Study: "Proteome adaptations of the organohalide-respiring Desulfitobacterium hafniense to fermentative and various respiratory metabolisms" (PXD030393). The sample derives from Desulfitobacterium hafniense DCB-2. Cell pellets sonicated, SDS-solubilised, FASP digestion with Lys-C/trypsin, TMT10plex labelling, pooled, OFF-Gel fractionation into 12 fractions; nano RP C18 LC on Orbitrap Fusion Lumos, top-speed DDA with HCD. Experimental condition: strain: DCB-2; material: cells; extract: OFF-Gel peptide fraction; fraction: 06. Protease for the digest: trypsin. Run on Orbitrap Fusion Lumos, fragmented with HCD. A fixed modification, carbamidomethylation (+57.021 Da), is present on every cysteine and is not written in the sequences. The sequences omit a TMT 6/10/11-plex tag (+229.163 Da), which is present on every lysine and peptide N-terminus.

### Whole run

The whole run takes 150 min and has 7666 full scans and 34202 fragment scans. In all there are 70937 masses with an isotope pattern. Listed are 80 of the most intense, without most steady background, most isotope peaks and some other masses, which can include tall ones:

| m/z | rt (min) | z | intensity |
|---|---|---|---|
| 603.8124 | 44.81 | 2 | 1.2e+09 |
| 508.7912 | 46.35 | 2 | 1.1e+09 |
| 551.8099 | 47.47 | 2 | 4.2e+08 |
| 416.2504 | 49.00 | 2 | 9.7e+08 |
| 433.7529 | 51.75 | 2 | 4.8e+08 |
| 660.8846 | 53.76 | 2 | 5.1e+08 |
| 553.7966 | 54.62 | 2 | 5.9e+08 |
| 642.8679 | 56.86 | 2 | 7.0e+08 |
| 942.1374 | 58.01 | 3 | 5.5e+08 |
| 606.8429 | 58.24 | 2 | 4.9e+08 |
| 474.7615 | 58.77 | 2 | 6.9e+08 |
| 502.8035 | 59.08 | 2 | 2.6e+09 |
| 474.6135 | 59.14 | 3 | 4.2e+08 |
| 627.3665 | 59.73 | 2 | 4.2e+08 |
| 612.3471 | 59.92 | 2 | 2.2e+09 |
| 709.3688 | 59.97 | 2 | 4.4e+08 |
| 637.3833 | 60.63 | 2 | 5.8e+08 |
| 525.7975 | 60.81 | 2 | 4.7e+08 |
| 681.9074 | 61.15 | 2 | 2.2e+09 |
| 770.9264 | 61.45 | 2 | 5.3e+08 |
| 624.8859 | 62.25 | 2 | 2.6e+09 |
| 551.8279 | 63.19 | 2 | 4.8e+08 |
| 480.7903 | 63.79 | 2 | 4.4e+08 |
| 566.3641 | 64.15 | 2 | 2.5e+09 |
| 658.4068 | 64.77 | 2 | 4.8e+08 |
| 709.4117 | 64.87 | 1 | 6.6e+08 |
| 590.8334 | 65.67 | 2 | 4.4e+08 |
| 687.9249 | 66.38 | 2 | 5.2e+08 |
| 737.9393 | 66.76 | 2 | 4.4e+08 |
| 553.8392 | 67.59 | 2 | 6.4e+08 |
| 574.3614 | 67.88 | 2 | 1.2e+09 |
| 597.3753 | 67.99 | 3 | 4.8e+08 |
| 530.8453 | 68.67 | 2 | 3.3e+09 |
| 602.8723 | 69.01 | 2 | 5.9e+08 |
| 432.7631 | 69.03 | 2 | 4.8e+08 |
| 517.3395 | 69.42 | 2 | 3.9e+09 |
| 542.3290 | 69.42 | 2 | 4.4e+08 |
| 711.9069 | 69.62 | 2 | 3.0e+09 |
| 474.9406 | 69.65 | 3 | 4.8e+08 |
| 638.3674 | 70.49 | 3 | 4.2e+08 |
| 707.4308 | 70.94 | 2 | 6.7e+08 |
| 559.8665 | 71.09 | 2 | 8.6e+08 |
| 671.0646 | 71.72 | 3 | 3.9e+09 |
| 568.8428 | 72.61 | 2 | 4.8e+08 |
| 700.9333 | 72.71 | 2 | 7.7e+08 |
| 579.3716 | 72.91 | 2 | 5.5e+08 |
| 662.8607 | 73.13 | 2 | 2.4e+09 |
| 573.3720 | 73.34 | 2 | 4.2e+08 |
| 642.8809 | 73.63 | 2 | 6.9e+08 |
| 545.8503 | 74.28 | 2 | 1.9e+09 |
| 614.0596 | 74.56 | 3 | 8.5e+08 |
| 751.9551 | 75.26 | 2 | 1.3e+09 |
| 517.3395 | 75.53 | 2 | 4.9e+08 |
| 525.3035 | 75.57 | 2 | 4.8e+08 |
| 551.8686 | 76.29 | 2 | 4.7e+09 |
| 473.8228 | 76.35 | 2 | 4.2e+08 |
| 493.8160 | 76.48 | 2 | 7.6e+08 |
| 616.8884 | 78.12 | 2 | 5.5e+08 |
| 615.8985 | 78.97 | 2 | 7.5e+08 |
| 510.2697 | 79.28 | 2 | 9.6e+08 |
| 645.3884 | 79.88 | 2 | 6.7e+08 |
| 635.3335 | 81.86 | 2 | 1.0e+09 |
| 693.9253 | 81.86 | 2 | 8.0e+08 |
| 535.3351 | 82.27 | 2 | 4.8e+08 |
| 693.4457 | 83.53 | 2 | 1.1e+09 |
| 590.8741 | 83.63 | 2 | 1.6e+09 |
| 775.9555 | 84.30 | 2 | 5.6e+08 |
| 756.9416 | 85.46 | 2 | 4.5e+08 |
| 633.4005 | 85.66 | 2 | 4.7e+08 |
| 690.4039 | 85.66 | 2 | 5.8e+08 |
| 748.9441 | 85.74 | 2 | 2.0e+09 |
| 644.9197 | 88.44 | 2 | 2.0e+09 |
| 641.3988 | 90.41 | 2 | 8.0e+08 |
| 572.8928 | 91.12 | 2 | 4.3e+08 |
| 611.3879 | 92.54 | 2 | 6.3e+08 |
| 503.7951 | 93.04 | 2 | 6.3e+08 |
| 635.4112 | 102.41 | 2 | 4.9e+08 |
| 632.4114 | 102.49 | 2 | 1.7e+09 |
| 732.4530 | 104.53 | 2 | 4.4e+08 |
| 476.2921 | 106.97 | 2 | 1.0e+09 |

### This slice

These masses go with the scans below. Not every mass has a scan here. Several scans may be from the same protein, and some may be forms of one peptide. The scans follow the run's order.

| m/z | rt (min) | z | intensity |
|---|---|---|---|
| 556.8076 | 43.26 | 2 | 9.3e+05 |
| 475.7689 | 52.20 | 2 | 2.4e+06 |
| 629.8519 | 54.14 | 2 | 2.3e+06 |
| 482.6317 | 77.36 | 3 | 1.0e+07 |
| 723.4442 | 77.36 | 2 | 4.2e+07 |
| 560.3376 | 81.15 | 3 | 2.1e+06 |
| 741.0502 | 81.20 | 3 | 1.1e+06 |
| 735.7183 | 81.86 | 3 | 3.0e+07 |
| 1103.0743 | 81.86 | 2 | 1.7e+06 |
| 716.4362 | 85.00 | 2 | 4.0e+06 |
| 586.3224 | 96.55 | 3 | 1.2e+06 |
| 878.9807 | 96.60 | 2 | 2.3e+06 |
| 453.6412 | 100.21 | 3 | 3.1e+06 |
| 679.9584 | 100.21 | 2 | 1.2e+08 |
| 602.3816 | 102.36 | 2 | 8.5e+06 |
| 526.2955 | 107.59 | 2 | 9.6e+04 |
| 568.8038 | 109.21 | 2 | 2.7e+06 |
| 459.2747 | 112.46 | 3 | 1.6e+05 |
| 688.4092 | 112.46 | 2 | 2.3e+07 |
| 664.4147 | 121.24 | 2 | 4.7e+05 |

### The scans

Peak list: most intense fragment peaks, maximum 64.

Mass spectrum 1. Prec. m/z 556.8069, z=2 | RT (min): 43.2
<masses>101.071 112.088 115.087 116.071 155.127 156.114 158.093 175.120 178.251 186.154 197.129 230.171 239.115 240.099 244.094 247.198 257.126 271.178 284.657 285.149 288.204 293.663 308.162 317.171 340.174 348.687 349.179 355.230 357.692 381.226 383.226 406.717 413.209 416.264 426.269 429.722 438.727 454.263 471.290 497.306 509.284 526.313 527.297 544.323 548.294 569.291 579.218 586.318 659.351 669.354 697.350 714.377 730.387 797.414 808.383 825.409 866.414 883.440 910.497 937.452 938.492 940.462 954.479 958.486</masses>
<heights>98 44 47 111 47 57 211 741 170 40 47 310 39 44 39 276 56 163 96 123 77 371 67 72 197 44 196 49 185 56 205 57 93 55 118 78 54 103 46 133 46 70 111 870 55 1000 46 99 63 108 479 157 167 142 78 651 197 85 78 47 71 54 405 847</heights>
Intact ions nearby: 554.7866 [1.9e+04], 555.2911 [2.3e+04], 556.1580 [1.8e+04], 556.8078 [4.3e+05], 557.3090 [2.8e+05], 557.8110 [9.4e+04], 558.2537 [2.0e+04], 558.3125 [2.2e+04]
Matched peaks: [(175.120, "y(1) +R"), (288.204, "y(2) +I"), (416.264, "y(3) +Q"), (544.323, "y(4) +Q"), (659.351, "y(5) +D"), (730.387, "y(6) +A"), (383.226, "b(1) +H(ox)"), (454.263, "b(2) +A"), (569.291, "b(3) +D"), (697.350, "b(4) +Q"), (349.179, "b(4)++"), (825.409, "b(5) +Q"), (413.209, "b(5)++"), (938.492, "b(6) +I"), (158.093, "y(1)-NH3"), (271.178, "y(2)-NH3"), (526.313, "y(4)-H2O"), (527.297, "y(4)-NH3"), (340.174, "b(4)-H2O++"), (808.383, "b(5)-NH3"), (355.230, "a(1)"), (426.269, "a(2)"), (669.354, "a(4)"), (797.414, "a(5)"), (910.497, "a(6)"), (548.294, "parent-NH3++"), (244.094, "internal DQ"), (257.126, "internal QQ"), (101.071, "Imm-Q"), (112.088, "Imm-R-NH3"), (230.171, "whole tag")]
Proposed sequence: H(ox)ADQQIR
Confidence: fairly confident
Protein: Large ribosomal subunit protein uL1 (rplA, B8G1V1)

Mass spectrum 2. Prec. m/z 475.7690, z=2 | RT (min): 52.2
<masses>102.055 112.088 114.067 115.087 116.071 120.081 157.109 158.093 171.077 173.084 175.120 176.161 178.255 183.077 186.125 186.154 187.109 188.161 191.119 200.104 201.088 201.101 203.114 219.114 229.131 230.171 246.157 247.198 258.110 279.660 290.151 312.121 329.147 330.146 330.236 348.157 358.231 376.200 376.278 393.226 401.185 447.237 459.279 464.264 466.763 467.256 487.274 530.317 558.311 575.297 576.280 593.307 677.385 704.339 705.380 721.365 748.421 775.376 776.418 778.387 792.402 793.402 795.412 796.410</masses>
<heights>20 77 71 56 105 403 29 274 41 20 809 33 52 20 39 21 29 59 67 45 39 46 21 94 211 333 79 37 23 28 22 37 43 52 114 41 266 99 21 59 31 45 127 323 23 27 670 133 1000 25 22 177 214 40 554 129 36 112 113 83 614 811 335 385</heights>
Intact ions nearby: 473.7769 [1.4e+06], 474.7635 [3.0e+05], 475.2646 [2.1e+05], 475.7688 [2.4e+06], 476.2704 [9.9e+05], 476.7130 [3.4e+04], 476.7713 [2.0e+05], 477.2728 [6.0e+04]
Matched peaks: [(175.120, "y(1) +R"), (246.157, "y(2) +A"), (393.226, "y(3) +F"), (464.264, "y(4) +A"), (290.151, "y(5)++ +D"), (487.274, "b(3) +AAD"), (558.311, "b(4) +A"), (705.380, "b(5) +F"), (776.418, "b(6) +A"), (157.109, "y(1)-H2O"), (158.093, "y(1)-NH3"), (229.131, "y(2)-NH3"), (376.200, "y(3)-NH3"), (447.237, "y(4)-NH3"), (459.279, "a(3)"), (530.317, "a(4)"), (677.385, "a(5)"), (748.421, "a(6)"), (466.763, "parent-H2O++"), (467.256, "parent-NH3++"), (191.119, "internal AF-CO"), (219.114, "internal AF"), (258.110, "internal ADA"), (112.088, "Imm-R-NH3"), (120.081, "Imm-F"), (230.171, "whole tag")]
Proposed sequence: AADAFAR
Confidence: confident
Protein: Methionine--tRNA ligase (metG, B8FY31)

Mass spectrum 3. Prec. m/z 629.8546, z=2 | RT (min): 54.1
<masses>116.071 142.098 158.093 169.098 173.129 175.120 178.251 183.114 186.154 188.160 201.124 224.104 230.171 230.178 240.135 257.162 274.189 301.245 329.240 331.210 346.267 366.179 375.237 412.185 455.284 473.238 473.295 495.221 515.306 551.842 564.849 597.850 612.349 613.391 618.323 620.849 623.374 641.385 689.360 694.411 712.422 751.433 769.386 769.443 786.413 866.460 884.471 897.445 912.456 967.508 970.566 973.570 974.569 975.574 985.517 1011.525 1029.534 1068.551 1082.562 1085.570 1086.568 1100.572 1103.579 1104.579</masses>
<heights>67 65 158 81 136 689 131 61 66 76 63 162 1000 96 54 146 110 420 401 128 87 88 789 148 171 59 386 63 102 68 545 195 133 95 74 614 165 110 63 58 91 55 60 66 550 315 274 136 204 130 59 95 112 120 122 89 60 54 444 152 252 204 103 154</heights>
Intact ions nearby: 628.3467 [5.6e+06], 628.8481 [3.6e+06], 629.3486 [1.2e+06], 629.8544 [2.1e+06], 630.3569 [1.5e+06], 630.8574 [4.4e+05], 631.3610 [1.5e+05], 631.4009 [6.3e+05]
Matched peaks: none made
Proposed sequence: unassigned

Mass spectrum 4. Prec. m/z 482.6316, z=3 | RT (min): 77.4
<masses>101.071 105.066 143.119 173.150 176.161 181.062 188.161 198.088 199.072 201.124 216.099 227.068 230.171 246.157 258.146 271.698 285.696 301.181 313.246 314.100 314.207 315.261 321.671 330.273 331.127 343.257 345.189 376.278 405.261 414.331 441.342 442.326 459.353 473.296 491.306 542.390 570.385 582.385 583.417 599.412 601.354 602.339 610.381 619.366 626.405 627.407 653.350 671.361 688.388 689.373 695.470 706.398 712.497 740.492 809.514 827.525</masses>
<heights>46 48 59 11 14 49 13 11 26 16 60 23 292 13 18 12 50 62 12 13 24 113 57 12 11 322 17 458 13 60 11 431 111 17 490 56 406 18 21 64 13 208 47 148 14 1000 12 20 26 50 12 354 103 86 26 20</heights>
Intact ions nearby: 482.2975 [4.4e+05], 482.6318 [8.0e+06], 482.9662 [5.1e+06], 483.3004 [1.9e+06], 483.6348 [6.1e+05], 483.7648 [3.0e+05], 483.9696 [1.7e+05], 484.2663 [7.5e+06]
Matched peaks: [(376.278, "y(1) +K"), (491.306, "y(2) +D"), (246.157, "y(2)++"), (619.366, "y(3) +Q"), (706.398, "y(4) +S"), (343.257, "b(1) +L"), (442.326, "b(2) +V"), (570.385, "b(3) +Q"), (627.407, "b(4) +G"), (740.492, "b(5) +I"), (827.525, "b(6) +S"), (473.296, "y(2)-H2O"), (601.354, "y(3)-H2O"), (602.339, "y(3)-NH3"), (301.181, "y(3)-H2O++"), (688.388, "y(4)-H2O"), (689.373, "y(4)-NH3"), (345.189, "y(4)-NH3++"), (610.381, "b(4)-NH3"), (809.514, "b(6)-H2O"), (315.261, "a(1)"), (414.331, "a(2)"), (542.390, "a(3)"), (599.412, "a(4)"), (712.497, "a(5)"), (198.088, "internal SQ-H2O"), (201.124, "internal IS"), (216.099, "internal SQ"), (258.146, "internal GIS"), (331.127, "internal SQD"), (101.071, "Imm-Q"), (230.171, "whole tag")]
Proposed sequence: LVQGISQDK
Confidence: confident
Protein: Nucleotide-binding protein Dhaf_3127 (Dhaf_3127, B8G089)

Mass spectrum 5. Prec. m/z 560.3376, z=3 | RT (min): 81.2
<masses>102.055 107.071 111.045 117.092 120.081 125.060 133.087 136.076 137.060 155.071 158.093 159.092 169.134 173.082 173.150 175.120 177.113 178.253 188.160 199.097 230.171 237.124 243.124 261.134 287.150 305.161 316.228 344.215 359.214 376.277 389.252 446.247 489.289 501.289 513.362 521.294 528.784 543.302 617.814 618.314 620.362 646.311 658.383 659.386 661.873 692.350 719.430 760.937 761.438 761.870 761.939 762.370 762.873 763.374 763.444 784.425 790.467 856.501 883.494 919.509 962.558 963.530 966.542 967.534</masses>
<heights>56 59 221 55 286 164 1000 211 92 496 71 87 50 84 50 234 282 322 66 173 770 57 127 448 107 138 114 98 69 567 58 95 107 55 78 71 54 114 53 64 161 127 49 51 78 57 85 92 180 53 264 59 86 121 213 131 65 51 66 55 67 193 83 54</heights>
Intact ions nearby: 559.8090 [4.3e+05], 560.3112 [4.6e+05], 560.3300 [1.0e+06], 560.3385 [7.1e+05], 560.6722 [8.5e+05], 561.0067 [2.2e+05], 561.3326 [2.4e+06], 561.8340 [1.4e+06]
Matched peaks: [(376.277, "y(1) +K"), (316.228, "y(3)++ +VR"), (521.294, "b(3) +GFS"), (620.362, "b(4) +V"), (719.430, "b(5) +V"), (790.467, "b(6) +A"), (919.509, "b(7) +E"), (102.055, "Imm-E"), (120.081, "Imm-F"), (230.171, "whole tag")]
Proposed sequence: GFSVVAEEVRK
Confidence: fairly confident
Protein: Methyl-accepting chemotaxis sensory transducer (Dhaf_4362, B8FVG5)

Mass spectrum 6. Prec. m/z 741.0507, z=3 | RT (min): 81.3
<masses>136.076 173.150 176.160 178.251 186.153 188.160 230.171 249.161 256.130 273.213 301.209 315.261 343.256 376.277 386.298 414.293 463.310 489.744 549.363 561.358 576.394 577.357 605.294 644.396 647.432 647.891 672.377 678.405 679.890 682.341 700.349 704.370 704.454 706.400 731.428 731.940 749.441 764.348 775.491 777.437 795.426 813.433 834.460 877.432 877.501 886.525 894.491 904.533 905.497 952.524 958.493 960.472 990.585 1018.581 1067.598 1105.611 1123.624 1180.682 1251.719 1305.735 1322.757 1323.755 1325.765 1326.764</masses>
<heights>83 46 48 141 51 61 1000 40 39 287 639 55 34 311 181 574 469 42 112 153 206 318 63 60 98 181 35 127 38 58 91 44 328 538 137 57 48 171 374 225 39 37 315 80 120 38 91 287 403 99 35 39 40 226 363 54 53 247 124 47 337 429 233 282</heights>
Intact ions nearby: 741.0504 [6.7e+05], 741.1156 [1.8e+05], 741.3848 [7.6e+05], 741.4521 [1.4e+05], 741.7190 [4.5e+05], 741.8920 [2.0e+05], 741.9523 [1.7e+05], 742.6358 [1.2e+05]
Matched peaks: [(376.277, "y(1) +K"), (561.358, "y(3) +GQ"), (795.426, "y(5) +SM(ox)"), (958.493, "y(6) +Y"), (764.348, "b(5)"), (877.432, "b(6) +L"), (644.396, "y(4)-CH4SO"), (731.428, "y(5)-CH4SO"), (894.491, "y(6)-CH4SO"), (960.472, "b(7)-H2O"), (136.076, "Imm-Y"), (230.171, "whole tag")]
Proposed sequence: M(diox)AQGDLTATLYSM(ox)GQK
Confidence: tentative
Protein: Methyl-accepting chemotaxis sensory transducer (Dhaf_4362, B8FVG5), if the peptide is right

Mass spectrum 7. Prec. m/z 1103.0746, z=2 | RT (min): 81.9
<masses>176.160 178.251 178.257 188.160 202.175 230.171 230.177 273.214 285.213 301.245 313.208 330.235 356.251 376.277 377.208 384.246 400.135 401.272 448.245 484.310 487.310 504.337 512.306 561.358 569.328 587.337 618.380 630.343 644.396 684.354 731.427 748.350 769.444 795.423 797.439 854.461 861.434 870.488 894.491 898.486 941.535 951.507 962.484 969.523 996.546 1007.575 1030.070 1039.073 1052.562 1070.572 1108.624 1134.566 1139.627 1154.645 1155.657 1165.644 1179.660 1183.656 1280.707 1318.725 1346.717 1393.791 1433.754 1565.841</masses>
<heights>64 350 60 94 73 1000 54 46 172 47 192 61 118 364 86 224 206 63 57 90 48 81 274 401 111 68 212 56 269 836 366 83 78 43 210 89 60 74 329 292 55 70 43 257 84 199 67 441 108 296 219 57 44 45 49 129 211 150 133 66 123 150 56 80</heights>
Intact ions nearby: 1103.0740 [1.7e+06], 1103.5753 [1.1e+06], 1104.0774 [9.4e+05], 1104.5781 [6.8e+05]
Matched peaks: [(376.277, "y(1) +K"), (504.337, "y(2) +Q"), (561.358, "y(3) +G"), (795.423, "y(5) +SM(ox)"), (377.208, "b(1) +M(ox)"), (448.245, "b(2) +A"), (748.350, "b(5) +QGD"), (861.434, "b(6) +L"), (962.484, "b(7) +T"), (1134.566, "b(9) +AT"), (487.310, "y(2)-NH3"), (644.396, "y(4)-CH4SO"), (731.427, "y(5)-CH4SO"), (894.491, "y(6)-CH4SO"), (1007.575, "y(7)-CH4SO"), (1108.624, "y(8)-CH4SO"), (1179.660, "y(9)-CH4SO"), (1280.707, "y(10)-CH4SO"), (1393.791, "y(11)-CH4SO"), (1565.841, "y(13)-CH4SO"), (384.246, "b(2)-CH4SO"), (512.306, "b(3)-CH4SO"), (569.328, "b(4)-CH4SO"), (684.354, "b(5)-CH4SO"), (797.439, "b(6)-CH4SO"), (898.486, "b(7)-CH4SO"), (969.523, "b(8)-CH4SO"), (1070.572, "b(9)-CH4SO"), (1183.656, "b(10)-CH4SO"), (1346.717, "b(11)-CH4SO"), (1433.754, "b(12)-CH4SO"), (230.171, "whole tag")]
Proposed sequence: M(ox)AQGDLTATLYSM(ox)GQK
Confidence: fairly confident
Protein: Methyl-accepting chemotaxis sensory transducer (Dhaf_4362, B8FVG5)

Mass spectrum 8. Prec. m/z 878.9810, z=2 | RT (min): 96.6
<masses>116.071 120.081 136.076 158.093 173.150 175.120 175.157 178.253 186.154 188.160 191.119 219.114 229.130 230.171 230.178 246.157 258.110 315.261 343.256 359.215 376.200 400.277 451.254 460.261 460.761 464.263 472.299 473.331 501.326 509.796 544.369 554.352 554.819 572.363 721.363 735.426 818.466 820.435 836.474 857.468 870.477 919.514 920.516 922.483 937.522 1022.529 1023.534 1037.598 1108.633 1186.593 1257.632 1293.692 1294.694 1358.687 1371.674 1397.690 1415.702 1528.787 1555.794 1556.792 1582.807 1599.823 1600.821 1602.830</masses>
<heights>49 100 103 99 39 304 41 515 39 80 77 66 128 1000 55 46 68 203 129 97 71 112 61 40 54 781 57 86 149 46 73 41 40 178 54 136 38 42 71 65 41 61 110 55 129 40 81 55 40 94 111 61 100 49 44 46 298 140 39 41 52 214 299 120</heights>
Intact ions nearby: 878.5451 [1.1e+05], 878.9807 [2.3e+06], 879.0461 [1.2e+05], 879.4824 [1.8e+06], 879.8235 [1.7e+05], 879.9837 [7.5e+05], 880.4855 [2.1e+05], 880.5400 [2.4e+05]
Relative to scan 2, this peptide measures about 806.42 Da heavier. The peaks in common include scan 2's y(1), y(2) and y(4). Moved by the same mass: that scan's b(3) to 1293.692 (b(11) here).
Matched peaks: [(175.120, "y(1) +R"), (246.157, "y(2) +A"), (464.263, "y(4) +AF"), (721.363, "y(7) +AAD"), (820.435, "y(8) +V"), (1022.529, "y(10) +TT"), (343.256, "b(1) +I"), (400.277, "b(2) +G"), (501.326, "b(3) +T"), (572.363, "b(4) +A"), (735.426, "b(5) +Y"), (836.474, "b(6) +T"), (937.522, "b(7) +T"), (1293.692, "b(11)"), (158.093, "y(1)-NH3"), (229.130, "y(2)-NH3"), (376.200, "y(3)-NH3"), (554.352, "b(4)-H2O"), (818.466, "b(6)-H2O"), (919.514, "b(7)-H2O"), (315.261, "a(1)"), (473.331, "a(3)"), (544.369, "a(4)"), (191.119, "internal AF-CO"), (219.114, "internal AF"), (258.110, "internal AAD"), (120.081, "Imm-F"), (136.076, "Imm-Y"), (230.171, "whole tag")]
Proposed sequence: IGTAYTTVAADAFAR
Confidence: confident
Protein: Methionine--tRNA ligase (metG, B8FY31)

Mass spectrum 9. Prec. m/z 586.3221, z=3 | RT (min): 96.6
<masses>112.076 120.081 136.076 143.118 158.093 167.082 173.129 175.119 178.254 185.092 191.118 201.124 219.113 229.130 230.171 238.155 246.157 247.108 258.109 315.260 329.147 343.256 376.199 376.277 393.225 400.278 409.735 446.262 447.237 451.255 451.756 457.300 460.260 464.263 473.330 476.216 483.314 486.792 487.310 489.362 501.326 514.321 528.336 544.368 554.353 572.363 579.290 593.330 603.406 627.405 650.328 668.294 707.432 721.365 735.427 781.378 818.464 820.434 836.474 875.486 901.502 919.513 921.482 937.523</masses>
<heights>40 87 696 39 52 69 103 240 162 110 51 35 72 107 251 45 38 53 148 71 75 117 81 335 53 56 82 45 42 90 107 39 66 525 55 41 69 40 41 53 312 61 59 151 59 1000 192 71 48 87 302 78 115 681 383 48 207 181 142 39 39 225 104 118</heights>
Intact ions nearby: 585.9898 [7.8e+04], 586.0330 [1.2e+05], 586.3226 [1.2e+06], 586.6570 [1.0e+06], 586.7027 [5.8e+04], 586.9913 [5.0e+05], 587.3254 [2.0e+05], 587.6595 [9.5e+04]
Same neutral mass as scan 8, in a different charge state and at about the same time. Shared peaks include that scan's b(5), b(6), b(7), y(1), y(2), y(4), y(7) and y(8).
Matched peaks: [(175.119, "y(1) +R"), (246.157, "y(2) +A"), (393.225, "y(3) +F"), (464.263, "y(4) +A"), (579.290, "y(5) +D"), (650.328, "y(6) +A"), (721.365, "y(7) +A"), (820.434, "y(8) +V"), (921.482, "y(9) +T"), (343.256, "b(1) +I"), (400.278, "b(2) +G"), (501.326, "b(3) +T"), (572.363, "b(4) +A"), (735.427, "b(5) +Y"), (836.474, "b(6) +T"), (937.523, "b(7) +T"), (158.093, "y(1)-NH3"), (229.130, "y(2)-NH3"), (376.199, "y(3)-NH3"), (447.237, "y(4)-NH3"), (483.314, "b(3)-H2O"), (554.353, "b(4)-H2O"), (818.464, "b(6)-H2O"), (919.513, "b(7)-H2O"), (315.260, "a(1)"), (473.330, "a(3)"), (544.368, "a(4)"), (707.432, "a(5)"), (173.129, "internal TV-CO"), (191.118, "internal AF-CO"), (201.124, "internal TV"), (219.113, "internal AF"), (258.109, "internal AAD"), (329.147, "internal AADA"), (120.081, "Imm-F"), (136.076, "Imm-Y"), (230.171, "whole tag")]
Proposed sequence: IGTAYTTVAADAFAR
Confidence: confident
Protein: Methionine--tRNA ligase (metG, B8FY31)

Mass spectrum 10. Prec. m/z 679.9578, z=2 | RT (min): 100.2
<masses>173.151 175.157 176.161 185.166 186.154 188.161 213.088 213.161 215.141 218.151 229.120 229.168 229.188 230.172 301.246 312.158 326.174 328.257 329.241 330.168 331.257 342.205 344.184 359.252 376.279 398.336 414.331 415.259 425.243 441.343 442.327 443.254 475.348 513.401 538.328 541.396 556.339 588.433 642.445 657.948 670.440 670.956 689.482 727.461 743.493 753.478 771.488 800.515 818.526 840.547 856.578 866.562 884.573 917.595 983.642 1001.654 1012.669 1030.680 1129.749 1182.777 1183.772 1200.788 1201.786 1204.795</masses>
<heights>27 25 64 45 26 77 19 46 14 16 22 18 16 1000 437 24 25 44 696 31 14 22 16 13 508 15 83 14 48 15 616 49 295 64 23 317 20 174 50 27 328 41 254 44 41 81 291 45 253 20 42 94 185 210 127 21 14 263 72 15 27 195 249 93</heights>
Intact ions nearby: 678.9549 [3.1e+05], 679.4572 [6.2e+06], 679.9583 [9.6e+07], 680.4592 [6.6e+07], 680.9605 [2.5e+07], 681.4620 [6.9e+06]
Matched peaks: [(376.279, "y(1) +K"), (475.348, "y(2) +V"), (588.433, "y(3) +L"), (689.482, "y(4) +T"), (818.526, "y(5) +E"), (917.595, "y(6) +V"), (1030.680, "y(7) +L"), (329.241, "b(1) +V"), (442.327, "b(2) +L"), (541.396, "b(3) +V"), (670.440, "b(4) +E"), (771.488, "b(5) +T"), (884.573, "b(6) +L"), (983.642, "b(7) +V"), (359.252, "y(1)-NH3"), (800.515, "y(5)-H2O"), (1012.669, "y(7)-H2O"), (753.478, "b(5)-H2O"), (866.562, "b(6)-H2O"), (301.246, "a(1)"), (414.331, "a(2)"), (513.401, "a(3)"), (642.445, "a(4)"), (743.493, "a(5)"), (856.578, "a(6)"), (670.956, "parent-H2O++"), (185.166, "internal LV-CO"), (213.161, "internal LV"), (215.141, "internal TL"), (229.120, "internal VE"), (312.158, "internal VET-H2O"), (326.174, "internal ETL-H2O"), (330.168, "internal VET"), (342.205, "internal LVE"), (344.184, "internal ETL"), (443.254, "internal LVET"), (230.172, "whole tag")]
Proposed sequence: VLVETLVK
Confidence: confident
Protein: Large ribosomal subunit protein uL1 (rplA, B8G1V1)

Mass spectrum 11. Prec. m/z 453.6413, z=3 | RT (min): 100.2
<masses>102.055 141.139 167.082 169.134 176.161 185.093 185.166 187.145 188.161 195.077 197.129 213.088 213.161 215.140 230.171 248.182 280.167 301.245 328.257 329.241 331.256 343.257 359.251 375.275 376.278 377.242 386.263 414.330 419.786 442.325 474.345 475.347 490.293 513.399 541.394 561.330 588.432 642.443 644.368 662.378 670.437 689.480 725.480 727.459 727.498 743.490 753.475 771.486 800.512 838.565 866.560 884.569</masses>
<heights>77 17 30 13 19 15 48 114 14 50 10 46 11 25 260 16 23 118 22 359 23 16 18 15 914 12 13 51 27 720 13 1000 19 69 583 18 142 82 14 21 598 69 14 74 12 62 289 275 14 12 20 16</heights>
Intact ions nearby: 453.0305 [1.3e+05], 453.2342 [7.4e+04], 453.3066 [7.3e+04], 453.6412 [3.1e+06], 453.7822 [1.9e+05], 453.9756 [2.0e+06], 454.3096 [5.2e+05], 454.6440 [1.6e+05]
The same neutral mass as scan 10, in a different charge state and at about the same time. Recurring here: scan 10's b(3), b(4), b(5), b(6), y(1), y(2), y(3) and y(4).
Matched peaks: [(376.278, "y(1) +K"), (475.347, "y(2) +V"), (588.432, "y(3) +L"), (689.480, "y(4) +T"), (329.241, "b(1) +V"), (442.325, "b(2) +L"), (541.394, "b(3) +V"), (670.437, "b(4) +E"), (771.486, "b(5) +T"), (884.569, "b(6) +L"), (359.251, "y(1)-NH3"), (800.512, "y(5)-H2O"), (753.475, "b(5)-H2O"), (866.560, "b(6)-H2O"), (301.245, "a(1)"), (414.330, "a(2)"), (513.399, "a(3)"), (642.443, "a(4)"), (743.490, "a(5)"), (185.166, "internal LV-CO"), (187.145, "internal TL-CO"), (197.129, "internal TL-H2O"), (213.161, "internal LV"), (215.140, "internal TL"), (102.055, "Imm-E"), (230.171, "whole tag")]
Proposed sequence: VLVETLVK
Confidence: confident
Protein: Large ribosomal subunit protein uL1 (rplA, B8G1V1)

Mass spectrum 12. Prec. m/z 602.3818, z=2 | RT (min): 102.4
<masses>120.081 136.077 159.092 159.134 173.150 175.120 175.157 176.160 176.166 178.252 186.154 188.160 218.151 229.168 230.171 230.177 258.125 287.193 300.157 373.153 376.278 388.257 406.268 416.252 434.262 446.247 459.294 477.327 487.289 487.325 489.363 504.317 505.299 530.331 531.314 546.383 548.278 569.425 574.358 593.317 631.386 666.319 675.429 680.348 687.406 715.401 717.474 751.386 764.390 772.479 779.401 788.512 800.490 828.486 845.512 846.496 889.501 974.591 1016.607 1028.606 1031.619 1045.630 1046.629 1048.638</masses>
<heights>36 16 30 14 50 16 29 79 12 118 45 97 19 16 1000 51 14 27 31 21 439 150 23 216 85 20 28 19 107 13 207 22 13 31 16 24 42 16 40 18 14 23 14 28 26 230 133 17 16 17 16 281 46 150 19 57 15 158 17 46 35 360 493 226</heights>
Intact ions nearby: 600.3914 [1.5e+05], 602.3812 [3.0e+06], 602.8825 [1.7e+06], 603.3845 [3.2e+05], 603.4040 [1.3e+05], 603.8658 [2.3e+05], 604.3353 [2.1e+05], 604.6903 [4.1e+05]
Matched peaks: none made
Proposed sequence: no peptide assigned

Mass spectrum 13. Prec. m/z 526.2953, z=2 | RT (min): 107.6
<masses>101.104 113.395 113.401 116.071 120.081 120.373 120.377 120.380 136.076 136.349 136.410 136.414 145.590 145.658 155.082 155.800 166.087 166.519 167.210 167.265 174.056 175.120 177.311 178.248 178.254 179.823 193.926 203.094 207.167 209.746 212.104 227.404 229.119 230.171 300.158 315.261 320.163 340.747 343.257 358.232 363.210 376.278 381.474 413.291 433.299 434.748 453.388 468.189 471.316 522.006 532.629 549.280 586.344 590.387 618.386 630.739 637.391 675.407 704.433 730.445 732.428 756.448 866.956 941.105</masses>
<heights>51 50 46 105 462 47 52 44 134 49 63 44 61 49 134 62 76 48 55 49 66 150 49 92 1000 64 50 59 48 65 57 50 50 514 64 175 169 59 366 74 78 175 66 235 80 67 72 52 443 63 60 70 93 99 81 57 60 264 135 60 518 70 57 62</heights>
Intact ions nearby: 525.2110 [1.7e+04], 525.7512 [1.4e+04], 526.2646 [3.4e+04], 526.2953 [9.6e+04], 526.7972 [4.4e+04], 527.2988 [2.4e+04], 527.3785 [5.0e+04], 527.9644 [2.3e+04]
Matched peaks: [(166.087, "y(1) +F"), (320.163, "y(3) +PG"), (343.257, "b(1) +L"), (471.316, "b(2) +Q"), (618.386, "b(3) +F"), (675.407, "b(4) +G"), (732.428, "b(5) +G"), (315.261, "a(1)"), (590.387, "a(3)"), (704.433, "a(5)"), (212.104, "internal GGP"), (120.081, "Imm-F"), (230.171, "whole tag")]
Proposed sequence: LQFGGPGF
Confidence: fairly confident
Protein: YggT family protein (Dhaf_4045, B8FT39)

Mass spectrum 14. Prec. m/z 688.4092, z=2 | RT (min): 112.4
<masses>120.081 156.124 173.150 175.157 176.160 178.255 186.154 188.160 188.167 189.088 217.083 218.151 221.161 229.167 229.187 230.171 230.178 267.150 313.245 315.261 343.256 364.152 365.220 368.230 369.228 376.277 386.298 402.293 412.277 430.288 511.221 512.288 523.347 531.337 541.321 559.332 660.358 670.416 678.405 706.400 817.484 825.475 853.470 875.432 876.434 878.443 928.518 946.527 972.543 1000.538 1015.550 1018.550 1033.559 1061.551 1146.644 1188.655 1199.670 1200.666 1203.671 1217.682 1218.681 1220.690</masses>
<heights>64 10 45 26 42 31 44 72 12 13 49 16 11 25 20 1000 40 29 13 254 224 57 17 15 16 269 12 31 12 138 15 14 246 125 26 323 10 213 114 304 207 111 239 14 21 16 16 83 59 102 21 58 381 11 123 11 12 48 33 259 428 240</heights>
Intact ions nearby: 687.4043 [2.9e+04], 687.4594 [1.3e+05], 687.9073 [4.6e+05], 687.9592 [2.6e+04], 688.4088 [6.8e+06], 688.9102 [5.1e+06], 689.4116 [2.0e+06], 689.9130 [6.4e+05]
Matched peaks: [(376.277, "y(1) +K"), (523.347, "y(2) +F"), (670.416, "y(3) +F"), (817.484, "y(4) +F"), (946.527, "y(5) +E"), (1033.559, "y(6) +S"), (343.256, "b(1) +I"), (430.288, "b(2) +S"), (559.332, "b(3) +E"), (706.400, "b(4) +F"), (853.470, "b(5) +F"), (1000.538, "b(6) +F"), (928.518, "y(5)-H2O"), (1015.550, "y(6)-H2O"), (412.277, "b(2)-H2O"), (541.321, "b(3)-H2O"), (315.261, "a(1)"), (402.293, "a(2)"), (531.337, "a(3)"), (678.405, "a(4)"), (825.475, "a(5)"), (972.543, "a(6)"), (189.088, "internal SE-CO"), (217.083, "internal SE"), (364.152, "internal SEF"), (511.221, "internal SEFF"), (120.081, "Imm-F"), (230.171, "whole tag")]
Proposed sequence: ISEFFFK
Confidence: confident
Protein: Methyl-accepting chemotaxis sensory transducer (Dhaf_4362, B8FVG5)

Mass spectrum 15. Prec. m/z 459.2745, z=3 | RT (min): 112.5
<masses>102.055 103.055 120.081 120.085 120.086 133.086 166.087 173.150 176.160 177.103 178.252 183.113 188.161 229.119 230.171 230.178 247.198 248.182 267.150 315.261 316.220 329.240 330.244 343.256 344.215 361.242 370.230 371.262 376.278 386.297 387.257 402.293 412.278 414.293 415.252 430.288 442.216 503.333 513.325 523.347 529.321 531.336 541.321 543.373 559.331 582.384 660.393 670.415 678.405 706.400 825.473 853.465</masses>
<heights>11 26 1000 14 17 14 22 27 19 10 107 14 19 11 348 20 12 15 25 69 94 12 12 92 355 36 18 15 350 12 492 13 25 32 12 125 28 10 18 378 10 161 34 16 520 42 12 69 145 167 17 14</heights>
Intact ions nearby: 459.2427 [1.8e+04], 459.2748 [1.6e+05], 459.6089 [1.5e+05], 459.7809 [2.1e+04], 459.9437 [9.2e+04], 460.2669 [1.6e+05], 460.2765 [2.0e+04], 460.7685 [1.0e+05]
Same neutral mass as scan 14, at another charge and at about the same time. Shared peaks include that scan's b(1), b(2), b(3), b(4), b(5), y(1), y(2) and y(3).
Matched peaks: [(376.278, "y(1) +K"), (523.347, "y(2) +F"), (670.415, "y(3) +F"), (343.256, "b(1) +I"), (430.288, "b(2) +S"), (559.331, "b(3) +E"), (706.400, "b(4) +F"), (853.465, "b(5) +F"), (412.278, "b(2)-H2O"), (541.321, "b(3)-H2O"), (315.261, "a(1)"), (402.293, "a(2)"), (531.336, "a(3)"), (678.405, "a(4)"), (825.473, "a(5)"), (442.216, "internal FFF"), (102.055, "Imm-E"), (120.081, "Imm-F"), (230.171, "whole tag")]
Proposed sequence: ISEFFFK
Confidence: confident
Protein: Methyl-accepting chemotaxis sensory transducer (Dhaf_4362, B8FVG5)

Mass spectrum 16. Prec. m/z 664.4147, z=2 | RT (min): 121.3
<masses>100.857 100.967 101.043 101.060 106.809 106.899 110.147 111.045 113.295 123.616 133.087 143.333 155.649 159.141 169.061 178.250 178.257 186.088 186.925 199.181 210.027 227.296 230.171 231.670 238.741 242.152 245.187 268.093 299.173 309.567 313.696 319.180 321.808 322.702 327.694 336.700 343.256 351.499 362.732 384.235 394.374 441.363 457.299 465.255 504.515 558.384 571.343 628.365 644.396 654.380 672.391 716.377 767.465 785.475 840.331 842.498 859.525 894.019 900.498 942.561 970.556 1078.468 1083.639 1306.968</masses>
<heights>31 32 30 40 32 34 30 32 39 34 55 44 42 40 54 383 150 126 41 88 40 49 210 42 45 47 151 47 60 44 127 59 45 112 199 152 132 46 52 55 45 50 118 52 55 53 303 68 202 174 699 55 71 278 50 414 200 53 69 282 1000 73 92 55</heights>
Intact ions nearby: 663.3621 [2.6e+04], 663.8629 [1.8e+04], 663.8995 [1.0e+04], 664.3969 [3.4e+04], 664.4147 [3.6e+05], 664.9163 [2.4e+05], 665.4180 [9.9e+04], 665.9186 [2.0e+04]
Matched peaks: [(245.187, "y(2) +LL"), (343.256, "b(1) +I"), (457.299, "b(2) +N"), (571.343, "b(3) +N"), (672.391, "b(4) +T"), (785.475, "b(5) +L"), (842.498, "b(6) +G"), (970.556, "b(7) +Q"), (1083.639, "b(8) +I"), (654.380, "b(4)-H2O"), (767.465, "b(5)-H2O"), (644.396, "a(4)"), (942.561, "a(7)"), (186.088, "internal GQ"), (242.152, "internal QI"), (299.173, "internal LGQ"), (230.171, "whole tag")]
Proposed sequence: INNTLGQILL
Confidence: confident
Protein: Tryptophan synthase beta chain (trpB, B8FVH6)

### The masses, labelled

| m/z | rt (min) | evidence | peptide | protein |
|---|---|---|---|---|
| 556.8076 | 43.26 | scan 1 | H(ox)ADQQIR | rplA |
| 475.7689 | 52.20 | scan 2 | AADAFAR | metG |
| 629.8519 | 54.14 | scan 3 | unassigned | - |
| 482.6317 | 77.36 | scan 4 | LVQGISQDK | Dhaf_3127 |
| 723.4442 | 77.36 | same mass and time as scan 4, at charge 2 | LVQGISQDK | Dhaf_3127 |
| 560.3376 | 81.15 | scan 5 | GFSVVAEEVRK | Methyl-accepting chemotaxis sensory transducer (B8FVG5) |
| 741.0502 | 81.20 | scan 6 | M(diox)AQGDLTATLYSM(ox)GQK (only a guess) | Methyl-accepting chemotaxis sensory transducer (B8FVG5), if the peptide is right |
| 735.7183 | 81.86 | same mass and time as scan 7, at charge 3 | M(ox)AQGDLTATLYSM(ox)GQK | Methyl-accepting chemotaxis sensory transducer (B8FVG5) |
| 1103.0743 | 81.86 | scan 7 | M(ox)AQGDLTATLYSM(ox)GQK | Methyl-accepting chemotaxis sensory transducer (B8FVG5) |
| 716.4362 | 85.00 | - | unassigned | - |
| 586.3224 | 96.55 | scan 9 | IGTAYTTVAADAFAR | metG |
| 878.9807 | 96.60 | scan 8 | IGTAYTTVAADAFAR | metG |
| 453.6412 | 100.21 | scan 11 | VLVETLVK | rplA |
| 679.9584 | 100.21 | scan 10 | VLVETLVK | rplA |
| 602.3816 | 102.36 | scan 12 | unassigned | - |
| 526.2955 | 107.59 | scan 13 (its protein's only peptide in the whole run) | LQFGGPGF | YggT family protein (B8FT39) (rests on one peptide) |
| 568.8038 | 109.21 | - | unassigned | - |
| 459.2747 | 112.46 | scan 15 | ISEFFFK | Methyl-accepting chemotaxis sensory transducer (B8FVG5) |
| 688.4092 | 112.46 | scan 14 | ISEFFFK | Methyl-accepting chemotaxis sensory transducer (B8FVG5) |
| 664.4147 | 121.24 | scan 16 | INNTLGQILL | trpB |

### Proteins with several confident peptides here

- Scans 1, 10 and 11: 2 peptides of Large ribosomal subunit protein uL1 (rplA, B8G1V1). These scans cover residues 54-60 and 191-198 of its 230 residues.
- Scans 2, 8 and 9: 2 peptides of Methionine--tRNA ligase (metG, B8FY31). These scans cover residues 18-32 of its 647 residues.
- Scans 5, 7, 14 and 15: 3 peptides of Methyl-accepting chemotaxis sensory transducer (Dhaf_4362, B8FVG5). These scans cover residues 8-14, 102-117 and 294-304 of its 445 residues. Scan 6 may belong here too.